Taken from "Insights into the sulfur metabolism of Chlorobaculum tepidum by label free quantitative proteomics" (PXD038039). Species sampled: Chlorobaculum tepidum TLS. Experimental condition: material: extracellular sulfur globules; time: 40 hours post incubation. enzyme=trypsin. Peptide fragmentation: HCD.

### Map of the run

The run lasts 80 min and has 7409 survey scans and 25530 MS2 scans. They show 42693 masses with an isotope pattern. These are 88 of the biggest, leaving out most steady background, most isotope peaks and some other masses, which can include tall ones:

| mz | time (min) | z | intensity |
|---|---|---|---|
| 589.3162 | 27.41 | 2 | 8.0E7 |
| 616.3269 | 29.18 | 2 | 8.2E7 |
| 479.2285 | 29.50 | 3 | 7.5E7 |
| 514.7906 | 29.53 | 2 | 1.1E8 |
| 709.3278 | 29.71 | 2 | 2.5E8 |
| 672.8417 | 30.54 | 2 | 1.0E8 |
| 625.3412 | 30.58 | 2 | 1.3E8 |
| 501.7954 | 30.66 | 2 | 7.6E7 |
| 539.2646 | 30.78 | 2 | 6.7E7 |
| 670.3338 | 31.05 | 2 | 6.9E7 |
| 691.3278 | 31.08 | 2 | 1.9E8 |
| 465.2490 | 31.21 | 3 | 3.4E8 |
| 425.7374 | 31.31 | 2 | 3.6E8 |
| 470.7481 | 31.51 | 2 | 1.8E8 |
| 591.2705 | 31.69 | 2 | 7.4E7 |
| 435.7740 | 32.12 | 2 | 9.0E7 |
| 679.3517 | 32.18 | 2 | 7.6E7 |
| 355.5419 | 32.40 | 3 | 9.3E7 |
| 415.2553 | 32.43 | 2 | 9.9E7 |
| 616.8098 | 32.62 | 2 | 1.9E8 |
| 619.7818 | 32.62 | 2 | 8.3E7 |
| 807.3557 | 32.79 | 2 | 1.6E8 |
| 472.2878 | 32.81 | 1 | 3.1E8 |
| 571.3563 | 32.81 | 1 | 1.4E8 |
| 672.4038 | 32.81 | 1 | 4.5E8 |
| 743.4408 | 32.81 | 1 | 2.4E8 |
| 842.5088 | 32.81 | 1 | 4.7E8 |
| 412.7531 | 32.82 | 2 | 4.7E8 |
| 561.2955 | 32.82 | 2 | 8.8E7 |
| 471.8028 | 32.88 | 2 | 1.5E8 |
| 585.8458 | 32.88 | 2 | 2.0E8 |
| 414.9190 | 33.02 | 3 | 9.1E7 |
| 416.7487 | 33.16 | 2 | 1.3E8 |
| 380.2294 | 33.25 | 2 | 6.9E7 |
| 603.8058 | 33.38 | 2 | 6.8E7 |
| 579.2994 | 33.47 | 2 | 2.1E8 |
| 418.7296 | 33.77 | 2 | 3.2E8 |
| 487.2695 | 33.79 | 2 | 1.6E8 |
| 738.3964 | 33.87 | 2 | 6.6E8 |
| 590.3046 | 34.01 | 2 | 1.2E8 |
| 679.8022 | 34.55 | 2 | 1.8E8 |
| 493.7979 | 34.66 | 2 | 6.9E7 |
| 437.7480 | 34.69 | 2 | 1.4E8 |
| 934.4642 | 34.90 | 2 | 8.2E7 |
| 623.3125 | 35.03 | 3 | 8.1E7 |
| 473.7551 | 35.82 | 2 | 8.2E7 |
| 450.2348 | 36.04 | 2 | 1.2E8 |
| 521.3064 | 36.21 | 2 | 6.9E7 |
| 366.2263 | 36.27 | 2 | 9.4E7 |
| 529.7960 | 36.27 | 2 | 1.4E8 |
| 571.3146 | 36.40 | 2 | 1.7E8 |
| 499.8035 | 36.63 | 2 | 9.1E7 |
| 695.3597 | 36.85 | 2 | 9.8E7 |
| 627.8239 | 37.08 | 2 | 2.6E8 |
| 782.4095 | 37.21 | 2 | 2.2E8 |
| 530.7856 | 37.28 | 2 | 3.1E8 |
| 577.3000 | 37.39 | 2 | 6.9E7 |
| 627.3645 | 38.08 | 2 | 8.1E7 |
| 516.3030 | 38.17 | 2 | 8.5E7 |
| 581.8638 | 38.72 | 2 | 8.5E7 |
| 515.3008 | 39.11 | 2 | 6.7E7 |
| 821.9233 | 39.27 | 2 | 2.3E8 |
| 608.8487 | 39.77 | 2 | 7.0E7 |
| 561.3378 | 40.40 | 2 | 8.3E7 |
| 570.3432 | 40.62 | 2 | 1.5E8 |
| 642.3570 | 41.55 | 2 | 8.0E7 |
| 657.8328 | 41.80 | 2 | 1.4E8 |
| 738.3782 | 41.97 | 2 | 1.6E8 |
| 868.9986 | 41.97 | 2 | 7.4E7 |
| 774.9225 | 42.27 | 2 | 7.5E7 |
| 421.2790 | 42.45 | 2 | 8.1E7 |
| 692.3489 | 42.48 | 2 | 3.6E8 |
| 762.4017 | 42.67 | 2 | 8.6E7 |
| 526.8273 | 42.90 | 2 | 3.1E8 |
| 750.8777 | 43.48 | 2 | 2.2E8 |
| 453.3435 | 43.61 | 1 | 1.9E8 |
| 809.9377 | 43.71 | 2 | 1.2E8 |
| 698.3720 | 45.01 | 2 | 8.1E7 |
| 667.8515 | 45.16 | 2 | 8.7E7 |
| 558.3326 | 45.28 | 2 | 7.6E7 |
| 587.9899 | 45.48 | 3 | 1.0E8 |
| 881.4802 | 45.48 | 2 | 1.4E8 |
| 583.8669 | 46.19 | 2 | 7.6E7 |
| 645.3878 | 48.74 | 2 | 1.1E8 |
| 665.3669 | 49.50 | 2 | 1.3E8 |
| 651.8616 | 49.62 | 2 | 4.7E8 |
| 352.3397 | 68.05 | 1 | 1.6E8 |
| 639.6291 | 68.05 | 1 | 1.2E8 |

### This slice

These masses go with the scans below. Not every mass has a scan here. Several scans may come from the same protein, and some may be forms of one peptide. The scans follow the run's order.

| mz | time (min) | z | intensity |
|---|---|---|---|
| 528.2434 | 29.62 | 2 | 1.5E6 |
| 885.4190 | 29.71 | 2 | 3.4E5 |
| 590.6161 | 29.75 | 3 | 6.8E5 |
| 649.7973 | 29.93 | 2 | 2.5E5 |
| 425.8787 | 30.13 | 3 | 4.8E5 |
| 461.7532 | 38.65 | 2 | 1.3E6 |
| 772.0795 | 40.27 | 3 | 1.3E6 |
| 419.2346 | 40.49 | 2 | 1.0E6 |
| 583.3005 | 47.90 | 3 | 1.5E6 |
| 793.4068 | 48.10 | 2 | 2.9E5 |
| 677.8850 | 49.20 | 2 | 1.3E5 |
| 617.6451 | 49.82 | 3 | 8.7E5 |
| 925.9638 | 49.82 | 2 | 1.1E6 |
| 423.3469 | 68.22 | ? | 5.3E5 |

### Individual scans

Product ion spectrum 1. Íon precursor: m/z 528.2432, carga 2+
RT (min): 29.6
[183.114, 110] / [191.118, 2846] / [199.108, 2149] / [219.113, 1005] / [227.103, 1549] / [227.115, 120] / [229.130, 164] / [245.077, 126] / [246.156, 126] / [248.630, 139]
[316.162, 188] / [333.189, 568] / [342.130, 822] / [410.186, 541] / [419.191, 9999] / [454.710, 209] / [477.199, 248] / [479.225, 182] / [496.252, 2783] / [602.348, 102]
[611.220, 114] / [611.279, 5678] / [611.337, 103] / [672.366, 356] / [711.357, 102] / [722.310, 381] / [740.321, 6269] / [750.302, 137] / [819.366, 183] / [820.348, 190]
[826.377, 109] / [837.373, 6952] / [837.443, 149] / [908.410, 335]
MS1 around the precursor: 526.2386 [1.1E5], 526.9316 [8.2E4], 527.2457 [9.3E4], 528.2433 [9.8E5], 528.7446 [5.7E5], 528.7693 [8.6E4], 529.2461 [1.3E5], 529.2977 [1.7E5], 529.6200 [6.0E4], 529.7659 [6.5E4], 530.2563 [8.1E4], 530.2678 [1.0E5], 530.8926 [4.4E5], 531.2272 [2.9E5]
Best match: FAPEDYSAR
Probability correct: 99%
From: SbsA Ig-like domain-containing protein (CT2013, Q8KAY5)
Fragment assignments: a2 = 191.12 | internal PE-CO = 199.11 | b2 = 219.11 | internal PE = 227.10 | y2-NH3 = 229.13 | internal ED = 245.08 | y2 = 246.16 | y4++ = 248.63 | b3 = 316.16 | y3 = 333.19 | internal PED = 342.13 | y7-H2O++ = 410.19 | y7++ = 419.19 | y8++ = 454.71 | y4-NH3 = 479.23 | y4 = 496.25 | y5 = 611.28 | y6-H2O = 722.31 | y6 = 740.32 | y7-H2O = 819.37 | y7-NH3 = 820.35 | y7 = 837.37 | y8 = 908.41

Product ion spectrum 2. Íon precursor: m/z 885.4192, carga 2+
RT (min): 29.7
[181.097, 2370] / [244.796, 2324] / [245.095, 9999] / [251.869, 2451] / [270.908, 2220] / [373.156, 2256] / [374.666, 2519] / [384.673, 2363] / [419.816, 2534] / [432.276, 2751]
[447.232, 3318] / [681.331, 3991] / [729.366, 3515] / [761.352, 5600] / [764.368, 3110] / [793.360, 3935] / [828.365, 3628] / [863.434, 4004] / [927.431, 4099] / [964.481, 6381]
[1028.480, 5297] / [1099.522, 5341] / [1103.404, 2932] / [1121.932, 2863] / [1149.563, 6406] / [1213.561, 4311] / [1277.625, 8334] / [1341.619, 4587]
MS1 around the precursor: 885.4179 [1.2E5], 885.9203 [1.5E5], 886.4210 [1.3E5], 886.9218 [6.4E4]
Best match: LAPM(+15.99)QNATVM(+15.99)AYNASR
Probability correct: 99%
From: SbsA Ig-like domain-containing protein (CT2013, Q8KAY5)
Fragment assignments: internal PM(+15.99)Q = 373.16 | y4 = 447.23 | y6 = 681.33 | y7-CH4SO = 764.37 | y14++ = 793.36 | y7 = 828.37 | y8-CH4SO = 863.43 | y8 = 927.43 | y9-CH4SO = 964.48 | y9 = 1028.48 | y10 = 1099.52 | y11-CH4SO = 1149.56 | y11 = 1213.56 | y12-CH4SO = 1277.63 | y12 = 1341.62

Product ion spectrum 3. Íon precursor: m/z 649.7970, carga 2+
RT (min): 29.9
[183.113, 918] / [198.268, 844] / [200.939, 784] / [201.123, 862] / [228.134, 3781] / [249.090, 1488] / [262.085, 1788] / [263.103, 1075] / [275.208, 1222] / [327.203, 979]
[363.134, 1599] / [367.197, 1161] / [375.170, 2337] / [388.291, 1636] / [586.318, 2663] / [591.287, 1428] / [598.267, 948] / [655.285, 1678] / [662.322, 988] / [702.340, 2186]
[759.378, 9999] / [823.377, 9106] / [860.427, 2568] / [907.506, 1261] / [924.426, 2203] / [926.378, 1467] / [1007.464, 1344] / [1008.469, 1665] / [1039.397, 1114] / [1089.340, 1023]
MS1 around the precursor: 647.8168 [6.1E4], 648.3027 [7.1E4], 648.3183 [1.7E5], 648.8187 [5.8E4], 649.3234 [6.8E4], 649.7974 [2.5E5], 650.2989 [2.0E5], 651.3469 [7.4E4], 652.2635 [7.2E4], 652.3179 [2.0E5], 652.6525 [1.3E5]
Best match: INM(+15.99)TPAGFRM(+15.99)E
Probability correct: 99%
From: 4-diphosphocytidyl-2-C-methyl-D-erythritol kinase (ispE, Q8KCC7)
Fragment assignments: b2 = 228.13 | internal NM(+15.99)T = 363.13 | b3 = 375.17 | y5-CH4SO = 591.29 | y4 = 598.27 | y5 = 655.29 | y6-CH4SO = 662.32 | y7-CH4SO = 759.38 | y7 = 823.38 | y8-CH4SO = 860.43 | y8 = 924.43 | y9-CH4SO = 1007.46 | y9-CH4SO 13C = 1008.47

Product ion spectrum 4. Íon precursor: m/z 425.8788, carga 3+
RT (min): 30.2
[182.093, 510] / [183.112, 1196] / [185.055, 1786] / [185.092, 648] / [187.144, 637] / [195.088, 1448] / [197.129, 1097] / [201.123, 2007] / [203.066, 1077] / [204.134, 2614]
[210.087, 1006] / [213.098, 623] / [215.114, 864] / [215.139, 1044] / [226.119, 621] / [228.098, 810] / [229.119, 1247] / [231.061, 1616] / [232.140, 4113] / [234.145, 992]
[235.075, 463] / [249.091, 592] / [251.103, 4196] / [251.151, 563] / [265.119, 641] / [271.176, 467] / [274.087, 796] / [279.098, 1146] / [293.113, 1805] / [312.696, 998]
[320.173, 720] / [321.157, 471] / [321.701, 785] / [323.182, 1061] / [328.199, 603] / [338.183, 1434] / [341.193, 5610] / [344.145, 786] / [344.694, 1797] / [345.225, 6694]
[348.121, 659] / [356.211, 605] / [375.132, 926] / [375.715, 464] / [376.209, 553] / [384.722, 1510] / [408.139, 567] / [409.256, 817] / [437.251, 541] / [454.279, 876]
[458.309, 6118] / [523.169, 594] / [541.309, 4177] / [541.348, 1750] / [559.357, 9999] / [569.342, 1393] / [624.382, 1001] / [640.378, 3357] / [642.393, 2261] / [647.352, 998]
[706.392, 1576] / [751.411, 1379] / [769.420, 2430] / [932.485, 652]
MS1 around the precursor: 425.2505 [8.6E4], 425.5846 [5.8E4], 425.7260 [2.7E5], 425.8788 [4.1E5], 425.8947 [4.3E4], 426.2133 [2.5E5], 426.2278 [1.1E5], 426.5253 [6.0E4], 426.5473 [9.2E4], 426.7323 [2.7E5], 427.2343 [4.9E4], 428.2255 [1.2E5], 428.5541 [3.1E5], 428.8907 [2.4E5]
Best match: IDDYEVSIHGK
Probability correct: 99%
From: SbsA Ig-like domain-containing protein (CT2013, Q8KAY5)
Fragment assignments: a2 = 201.12 | y2 = 204.13 | b2 = 229.12 | internal SIH-H2O = 320.17 | y3-H2O = 323.18 | internal SIH = 338.18 | y3 = 341.19 | b3 = 344.15 | y7-H2O++ = 376.21 | internal DYE = 408.14 | y4-NH3 = 437.25 | y4 = 454.28 | internal DDYE = 523.17 | y5 = 541.31 | y6 = 640.38 | y7-H2O = 751.41 | y7 = 769.42 | y8 = 932.49
Likely co-fragmented peptide: GSM(+15.99)TLLGR [z=2] - y2 = 232.14 | y3 = 345.23 | y4 = 458.31 | y5 = 559.36 | y6 = 706.39

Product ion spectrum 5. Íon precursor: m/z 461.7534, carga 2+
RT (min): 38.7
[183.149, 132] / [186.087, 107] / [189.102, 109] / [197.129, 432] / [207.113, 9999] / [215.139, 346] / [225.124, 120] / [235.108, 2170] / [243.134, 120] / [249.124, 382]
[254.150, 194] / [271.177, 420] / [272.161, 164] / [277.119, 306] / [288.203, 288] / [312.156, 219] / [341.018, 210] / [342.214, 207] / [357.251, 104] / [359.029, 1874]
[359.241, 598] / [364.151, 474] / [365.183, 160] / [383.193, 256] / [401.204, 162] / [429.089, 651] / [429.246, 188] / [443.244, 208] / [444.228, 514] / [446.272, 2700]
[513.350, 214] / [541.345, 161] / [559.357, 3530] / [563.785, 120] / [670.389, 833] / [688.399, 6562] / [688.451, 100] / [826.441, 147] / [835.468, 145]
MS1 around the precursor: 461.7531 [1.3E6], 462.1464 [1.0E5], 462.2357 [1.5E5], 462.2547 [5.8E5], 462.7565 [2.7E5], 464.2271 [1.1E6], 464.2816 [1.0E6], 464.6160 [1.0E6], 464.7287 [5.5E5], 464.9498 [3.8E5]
Best match: SFELSAIR
Probability correct: 99%
From: SbsA Ig-like domain-containing protein (CT2013, Q8KAY5)
Fragment assignments: a2 = 207.11 | internal EL-CO = 215.14 | internal EL-H2O = 225.12 | b2 = 235.11 | internal EL = 243.13 | internal FE-CO = 249.12 | internal LSA-H2O = 254.15 | y2-NH3 = 271.18 | internal LSA = 272.16 | internal FE = 277.12 | y2 = 288.20 | y3-NH3 = 342.21 | y3 = 359.24 | b3 = 364.15 | internal ELSA = 401.20 | y4-NH3 = 429.25 | y4 = 446.27 | y5-H2O = 541.35 | y5 = 559.36 | y6-H2O = 670.39 | y6 = 688.40 | y7 = 835.47

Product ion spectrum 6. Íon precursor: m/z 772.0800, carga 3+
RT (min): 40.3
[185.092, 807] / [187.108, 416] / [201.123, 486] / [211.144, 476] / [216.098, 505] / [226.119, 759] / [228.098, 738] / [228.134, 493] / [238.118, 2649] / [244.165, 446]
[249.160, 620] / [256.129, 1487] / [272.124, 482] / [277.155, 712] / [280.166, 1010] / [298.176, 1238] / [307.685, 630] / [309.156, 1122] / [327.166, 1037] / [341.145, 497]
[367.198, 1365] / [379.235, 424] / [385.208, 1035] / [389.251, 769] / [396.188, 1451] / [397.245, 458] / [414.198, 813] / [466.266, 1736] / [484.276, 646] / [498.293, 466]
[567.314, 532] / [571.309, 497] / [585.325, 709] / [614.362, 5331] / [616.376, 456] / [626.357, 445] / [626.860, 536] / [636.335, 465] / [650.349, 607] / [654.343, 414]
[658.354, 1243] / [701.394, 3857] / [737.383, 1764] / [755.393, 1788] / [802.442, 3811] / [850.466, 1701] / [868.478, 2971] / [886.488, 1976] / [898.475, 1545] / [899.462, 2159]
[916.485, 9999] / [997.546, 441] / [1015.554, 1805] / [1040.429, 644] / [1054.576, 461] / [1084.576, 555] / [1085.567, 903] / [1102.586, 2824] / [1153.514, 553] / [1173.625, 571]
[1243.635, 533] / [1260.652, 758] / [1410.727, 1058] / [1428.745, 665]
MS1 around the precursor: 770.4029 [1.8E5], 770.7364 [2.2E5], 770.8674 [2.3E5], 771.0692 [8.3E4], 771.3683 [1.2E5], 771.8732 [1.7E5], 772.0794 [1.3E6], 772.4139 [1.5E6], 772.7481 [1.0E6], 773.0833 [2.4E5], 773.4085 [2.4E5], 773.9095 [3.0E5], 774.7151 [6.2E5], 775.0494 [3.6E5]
Best match: SPLSVTSTLPASASVNTSPQTIR
Probability correct: 99%
From: SbsA Ig-like domain-containing protein (CT2013, Q8KAY5)
Fragment assignments: b2 = 185.09 | internal SV = 187.11 | internal LS = 201.12 | internal PL = 211.14 | internal NT = 216.10 | internal PQ = 226.12 | internal PAS-H2O = 238.12 | internal PAS = 256.13 | b3-H2O = 280.17 | b3 = 298.18 | y5++ = 307.69 | internal PQT-H2O = 309.16 | internal PQT = 327.17 | b4-H2O = 367.20 | b4 = 385.21 | y3 = 389.25 | internal PLSV = 397.25 | internal TSPQ = 414.20 | b5-H2O = 466.27 | b5 = 484.28 | internal PLSVT = 498.29 | b6-H2O = 567.31 | b6 = 585.33 | y5 = 614.36 | b7-H2O = 654.34 | y6 = 701.39 | b8-H2O = 755.39 | y7 = 802.44 | b9-H2O = 868.48 | b9 = 886.49 | y8-H2O = 898.48 | y8-NH3 = 899.46 | y8 = 916.49 | y9-H2O = 997.55 | y9 = 1015.55 | b11 = 1054.58 | y10-H2O = 1084.58 | y10-NH3 = 1085.57 | y10 = 1102.59 | y11 = 1173.63 | y12-NH3 = 1243.64 | y12 = 1260.65 | y14-H2O = 1410.73 | y14 = 1428.75

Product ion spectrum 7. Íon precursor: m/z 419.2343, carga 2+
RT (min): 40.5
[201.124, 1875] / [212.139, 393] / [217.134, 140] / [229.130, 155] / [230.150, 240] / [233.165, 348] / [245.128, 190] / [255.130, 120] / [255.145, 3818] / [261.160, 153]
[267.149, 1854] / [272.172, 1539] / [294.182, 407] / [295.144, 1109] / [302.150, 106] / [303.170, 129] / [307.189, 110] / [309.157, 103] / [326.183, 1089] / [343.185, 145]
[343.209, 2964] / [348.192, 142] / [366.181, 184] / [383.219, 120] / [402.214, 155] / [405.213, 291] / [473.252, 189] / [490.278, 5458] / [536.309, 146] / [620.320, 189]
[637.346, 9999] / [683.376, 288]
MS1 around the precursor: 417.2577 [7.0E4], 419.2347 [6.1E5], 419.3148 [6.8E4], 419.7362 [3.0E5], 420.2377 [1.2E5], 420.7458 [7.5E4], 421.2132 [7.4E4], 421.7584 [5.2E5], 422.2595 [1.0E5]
Best match: SIFFAPR
Probability correct: 99%
From: SbsA Ig-like domain-containing protein (CT2013, Q8KAY5)
Fragment assignments: b2 = 201.12 | internal IF-CO = 233.17 | y2-NH3 = 255.15 | internal IF = 261.16 | internal FF-CO = 267.15 | y2 = 272.17 | internal FF = 295.14 | y3-NH3 = 326.18 | y3 = 343.21 | b3 = 348.19 | internal FFA = 366.18 | y4-NH3 = 473.25 | y4 = 490.28 | y5-NH3 = 620.32 | y5 = 637.35

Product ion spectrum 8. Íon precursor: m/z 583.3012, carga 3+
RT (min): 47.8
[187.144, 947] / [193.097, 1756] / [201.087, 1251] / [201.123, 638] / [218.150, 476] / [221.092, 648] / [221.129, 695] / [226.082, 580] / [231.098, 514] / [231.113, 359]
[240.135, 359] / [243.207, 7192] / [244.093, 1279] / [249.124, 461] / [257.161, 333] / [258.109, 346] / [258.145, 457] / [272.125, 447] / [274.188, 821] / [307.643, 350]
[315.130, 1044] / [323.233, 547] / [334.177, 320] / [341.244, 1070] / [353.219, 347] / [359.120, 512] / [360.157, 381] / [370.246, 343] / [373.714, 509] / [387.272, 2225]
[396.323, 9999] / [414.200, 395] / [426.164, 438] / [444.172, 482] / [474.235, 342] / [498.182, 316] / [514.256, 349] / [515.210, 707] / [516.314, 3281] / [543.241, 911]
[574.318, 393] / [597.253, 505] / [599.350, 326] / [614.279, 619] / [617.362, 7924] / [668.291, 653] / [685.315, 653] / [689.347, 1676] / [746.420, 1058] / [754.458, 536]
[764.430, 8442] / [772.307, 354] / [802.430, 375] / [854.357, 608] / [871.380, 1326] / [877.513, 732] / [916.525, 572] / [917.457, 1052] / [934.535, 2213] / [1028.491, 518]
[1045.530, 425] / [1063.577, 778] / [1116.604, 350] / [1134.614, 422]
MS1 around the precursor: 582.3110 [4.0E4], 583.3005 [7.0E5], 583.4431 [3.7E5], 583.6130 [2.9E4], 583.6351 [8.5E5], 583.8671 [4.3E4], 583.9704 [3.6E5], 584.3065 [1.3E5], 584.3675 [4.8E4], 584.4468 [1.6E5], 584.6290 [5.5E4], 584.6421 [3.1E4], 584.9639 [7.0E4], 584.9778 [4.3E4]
Best match: VAENEAAEGLFTELVR
Probability correct: 99%
From: Light-independent protochlorophyllide reductase subunit B (bchB, Q9F715)
Fragment assignments: internal AE = 201.09 | internal FT-CO = 221.13 | internal EN-H2O = 226.08 | internal TE = 231.10 | internal FT-H2O = 231.11 | internal EN = 244.09 | internal FT = 249.12 | y2-NH3 = 257.16 | internal AEG = 258.11 | internal EAA = 272.13 | y2 = 274.19 | internal AEN = 315.13 | y3-NH3 = 370.25 | y6-H2O++ = 373.71 | y3 = 387.27 | b4 = 414.20 | internal AENE = 444.17 | y4 = 516.31 | b5 = 543.24 | b6-NH3 = 597.25 | y5-H2O = 599.35 | b6 = 614.28 | y5 = 617.36 | b7-NH3 = 668.29 | b7 = 685.32 | y6-H2O = 746.42 | y6 = 764.43 | b9-NH3 = 854.36 | b9 = 871.38 | y7 = 877.51 | y8-H2O = 916.53 | y8 = 934.54 | y9 = 1063.58 | y10-H2O = 1116.60 | y10 = 1134.61

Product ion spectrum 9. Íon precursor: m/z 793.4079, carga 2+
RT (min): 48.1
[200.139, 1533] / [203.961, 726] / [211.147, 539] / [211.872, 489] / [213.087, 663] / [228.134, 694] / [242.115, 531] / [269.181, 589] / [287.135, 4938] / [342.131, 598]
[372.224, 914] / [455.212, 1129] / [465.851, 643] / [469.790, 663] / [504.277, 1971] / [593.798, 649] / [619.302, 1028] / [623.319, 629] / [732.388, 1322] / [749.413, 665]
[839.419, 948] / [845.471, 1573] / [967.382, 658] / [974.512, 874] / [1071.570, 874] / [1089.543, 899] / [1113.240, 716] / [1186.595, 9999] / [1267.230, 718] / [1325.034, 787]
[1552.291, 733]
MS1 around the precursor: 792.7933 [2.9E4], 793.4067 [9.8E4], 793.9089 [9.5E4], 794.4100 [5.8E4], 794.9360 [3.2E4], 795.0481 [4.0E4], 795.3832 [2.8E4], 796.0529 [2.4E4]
Best match: TANLPDEIIDRLTD
Probability correct: 99%
From: Glycosyl transferase (CT0317, Q8KFK9)
Fragment assignments: internal NL-CO = 200.14 | internal PD = 213.09 | internal NL = 228.13 | b3 = 287.14 | internal PDE = 342.13 | internal LPDE = 455.21 | y4 = 504.28 | y10++ = 593.80 | y5 = 619.30 | y6 = 732.39 | y7 = 845.47 | y8 = 974.51 | y9 = 1089.54 | y10 = 1186.60

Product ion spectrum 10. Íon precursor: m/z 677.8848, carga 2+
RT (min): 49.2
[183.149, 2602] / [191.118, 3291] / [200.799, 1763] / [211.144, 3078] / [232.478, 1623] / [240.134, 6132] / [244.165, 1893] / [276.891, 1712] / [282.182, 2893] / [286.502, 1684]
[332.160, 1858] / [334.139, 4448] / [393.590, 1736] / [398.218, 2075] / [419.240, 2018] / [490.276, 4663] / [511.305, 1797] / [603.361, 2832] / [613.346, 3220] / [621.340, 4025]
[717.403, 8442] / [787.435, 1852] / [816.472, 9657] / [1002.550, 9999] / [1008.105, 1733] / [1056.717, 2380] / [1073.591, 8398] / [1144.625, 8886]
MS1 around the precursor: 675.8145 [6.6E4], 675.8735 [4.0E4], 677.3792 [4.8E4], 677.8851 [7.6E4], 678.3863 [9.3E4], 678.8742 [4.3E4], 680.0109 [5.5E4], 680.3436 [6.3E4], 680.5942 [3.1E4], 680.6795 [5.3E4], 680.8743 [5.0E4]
Best match: LPAAWVNIAPFR
Probability correct: 99%
From: Light-independent protochlorophyllide reductase subunit B (bchB, Q9F715)
Fragment assignments: a2 = 183.15 | b2 = 211.14 | internal PAA = 240.13 | b3 = 282.18 | y3 = 419.24 | y4 = 490.28 | y5 = 603.36 | y11++ = 621.34 | y6 = 717.40 | y7 = 816.47 | y8 = 1002.55 | y9 = 1073.59 | y10 = 1144.63

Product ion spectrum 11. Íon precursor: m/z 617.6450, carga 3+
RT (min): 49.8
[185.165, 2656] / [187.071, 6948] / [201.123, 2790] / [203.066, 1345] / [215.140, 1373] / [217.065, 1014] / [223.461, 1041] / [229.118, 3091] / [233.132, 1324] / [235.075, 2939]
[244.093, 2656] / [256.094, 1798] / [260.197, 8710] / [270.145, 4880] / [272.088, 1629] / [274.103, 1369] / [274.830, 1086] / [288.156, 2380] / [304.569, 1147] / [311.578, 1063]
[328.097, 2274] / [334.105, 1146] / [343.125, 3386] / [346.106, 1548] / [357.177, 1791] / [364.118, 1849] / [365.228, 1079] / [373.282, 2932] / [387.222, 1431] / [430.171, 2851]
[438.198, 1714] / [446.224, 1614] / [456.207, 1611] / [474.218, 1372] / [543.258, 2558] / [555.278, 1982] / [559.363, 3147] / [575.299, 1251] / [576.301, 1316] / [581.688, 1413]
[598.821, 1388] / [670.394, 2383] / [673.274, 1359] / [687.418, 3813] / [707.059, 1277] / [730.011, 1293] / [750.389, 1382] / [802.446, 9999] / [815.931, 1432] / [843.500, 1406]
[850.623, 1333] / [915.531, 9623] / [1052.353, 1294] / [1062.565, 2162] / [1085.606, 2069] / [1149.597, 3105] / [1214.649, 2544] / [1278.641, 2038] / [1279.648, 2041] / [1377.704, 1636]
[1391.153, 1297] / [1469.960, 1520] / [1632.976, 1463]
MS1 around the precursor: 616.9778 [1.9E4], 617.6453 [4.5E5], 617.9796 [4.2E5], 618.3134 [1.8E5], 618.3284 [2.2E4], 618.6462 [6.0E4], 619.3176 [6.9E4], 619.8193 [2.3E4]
Best match: ADSSLVESM(+15.99)LDQWILK
Probability correct: 99%
From: Transcriptional regulator HTH-type FeoC domain-containing protein (CT1741, Q8KBP4)
Fragment assignments: b2 = 187.07 | internal SL = 201.12 | internal DS = 203.07 | internal SM(+15.99)-H2O = 217.07 | internal VE = 229.12 | internal SM(+15.99) = 235.08 | internal DQ = 244.09 | b3-H2O = 256.09 | y2 = 260.20 | internal SSL-H2O = 270.15 | b3 = 274.10 | internal SSL = 288.16 | b4-H2O = 343.13 | internal ESM(+15.99)-H2O = 346.11 | internal LDQ = 357.18 | internal ESM(+15.99) = 364.12 | y3 = 373.28 | internal SSLV = 387.22 | internal DQW = 430.17 | a5 = 446.22 | b5-H2O = 456.21 | b5 = 474.22 | internal LDQW = 543.26 | b6-H2O = 555.28 | y4 = 559.36 | y9++ = 575.30 | y5-NH3 = 670.39 | y5 = 687.42 | y6 = 802.45 | y7 = 915.53 | y8 = 1062.57 | y9-CH4SO = 1085.61 | y9 = 1149.60 | y10-CH4SO = 1214.65 | y10 = 1278.64 | y10 13C = 1279.65 | y11 = 1377.70

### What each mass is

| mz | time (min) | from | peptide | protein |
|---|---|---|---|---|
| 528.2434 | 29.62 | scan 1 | FAPEDYSAR | SbsA Ig-like domain-containing protein (Q8KAY5) |
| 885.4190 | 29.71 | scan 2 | LAPM(+15.99)QNATVM(+15.99)AYNASR | SbsA Ig-like domain-containing protein (Q8KAY5) |
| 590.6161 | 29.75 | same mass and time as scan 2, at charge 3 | LAPM(+15.99)QNATVM(+15.99)AYNASR | SbsA Ig-like domain-containing protein (Q8KAY5) |
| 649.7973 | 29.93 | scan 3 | INM(+15.99)TPAGFRM(+15.99)E | ispE |
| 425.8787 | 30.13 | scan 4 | IDDYEVSIHGK | SbsA Ig-like domain-containing protein (Q8KAY5) |
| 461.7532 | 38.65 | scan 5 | SFELSAIR | SbsA Ig-like domain-containing protein (Q8KAY5) |
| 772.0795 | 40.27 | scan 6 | SPLSVTSTLPASASVNTSPQTIR | SbsA Ig-like domain-containing protein (Q8KAY5) |
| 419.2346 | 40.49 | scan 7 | SIFFAPR | SbsA Ig-like domain-containing protein (Q8KAY5) |
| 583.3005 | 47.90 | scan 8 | VAENEAAEGLFTELVR | bchB |
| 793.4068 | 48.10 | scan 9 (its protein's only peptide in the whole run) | TANLPDEIIDRLTD | Glycosyl transferase (Q8KFK9) (rests on one peptide) |
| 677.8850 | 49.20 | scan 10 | LPAAWVNIAPFR | bchB |
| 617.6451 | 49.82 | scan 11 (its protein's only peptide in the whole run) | ADSSLVESM(+15.99)LDQWILK | Transcriptional regulator HTH-type FeoC domain-containing protein (Q8KBP4) (rests on one peptide) |
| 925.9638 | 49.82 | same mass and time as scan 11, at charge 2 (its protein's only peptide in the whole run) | ADSSLVESM(+15.99)LDQWILK | Transcriptional regulator HTH-type FeoC domain-containing protein (Q8KBP4) (rests on one peptide) |
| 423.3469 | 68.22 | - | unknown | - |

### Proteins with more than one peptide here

- Scans 1, 2, 4, 5, 6 and 7: 6 peptides of SbsA Ig-like domain-containing protein (CT2013, Q8KAY5). These scans cover residues 36-58, 73-90, 151-166, 237-245 and 270-277 of its 584 residues.
- Scans 8 and 10: 2 peptides of Light-independent protochlorophyllide reductase subunit B (bchB, Q9F715). These scans cover residues 127-142 and 202-213 of its 537 residues.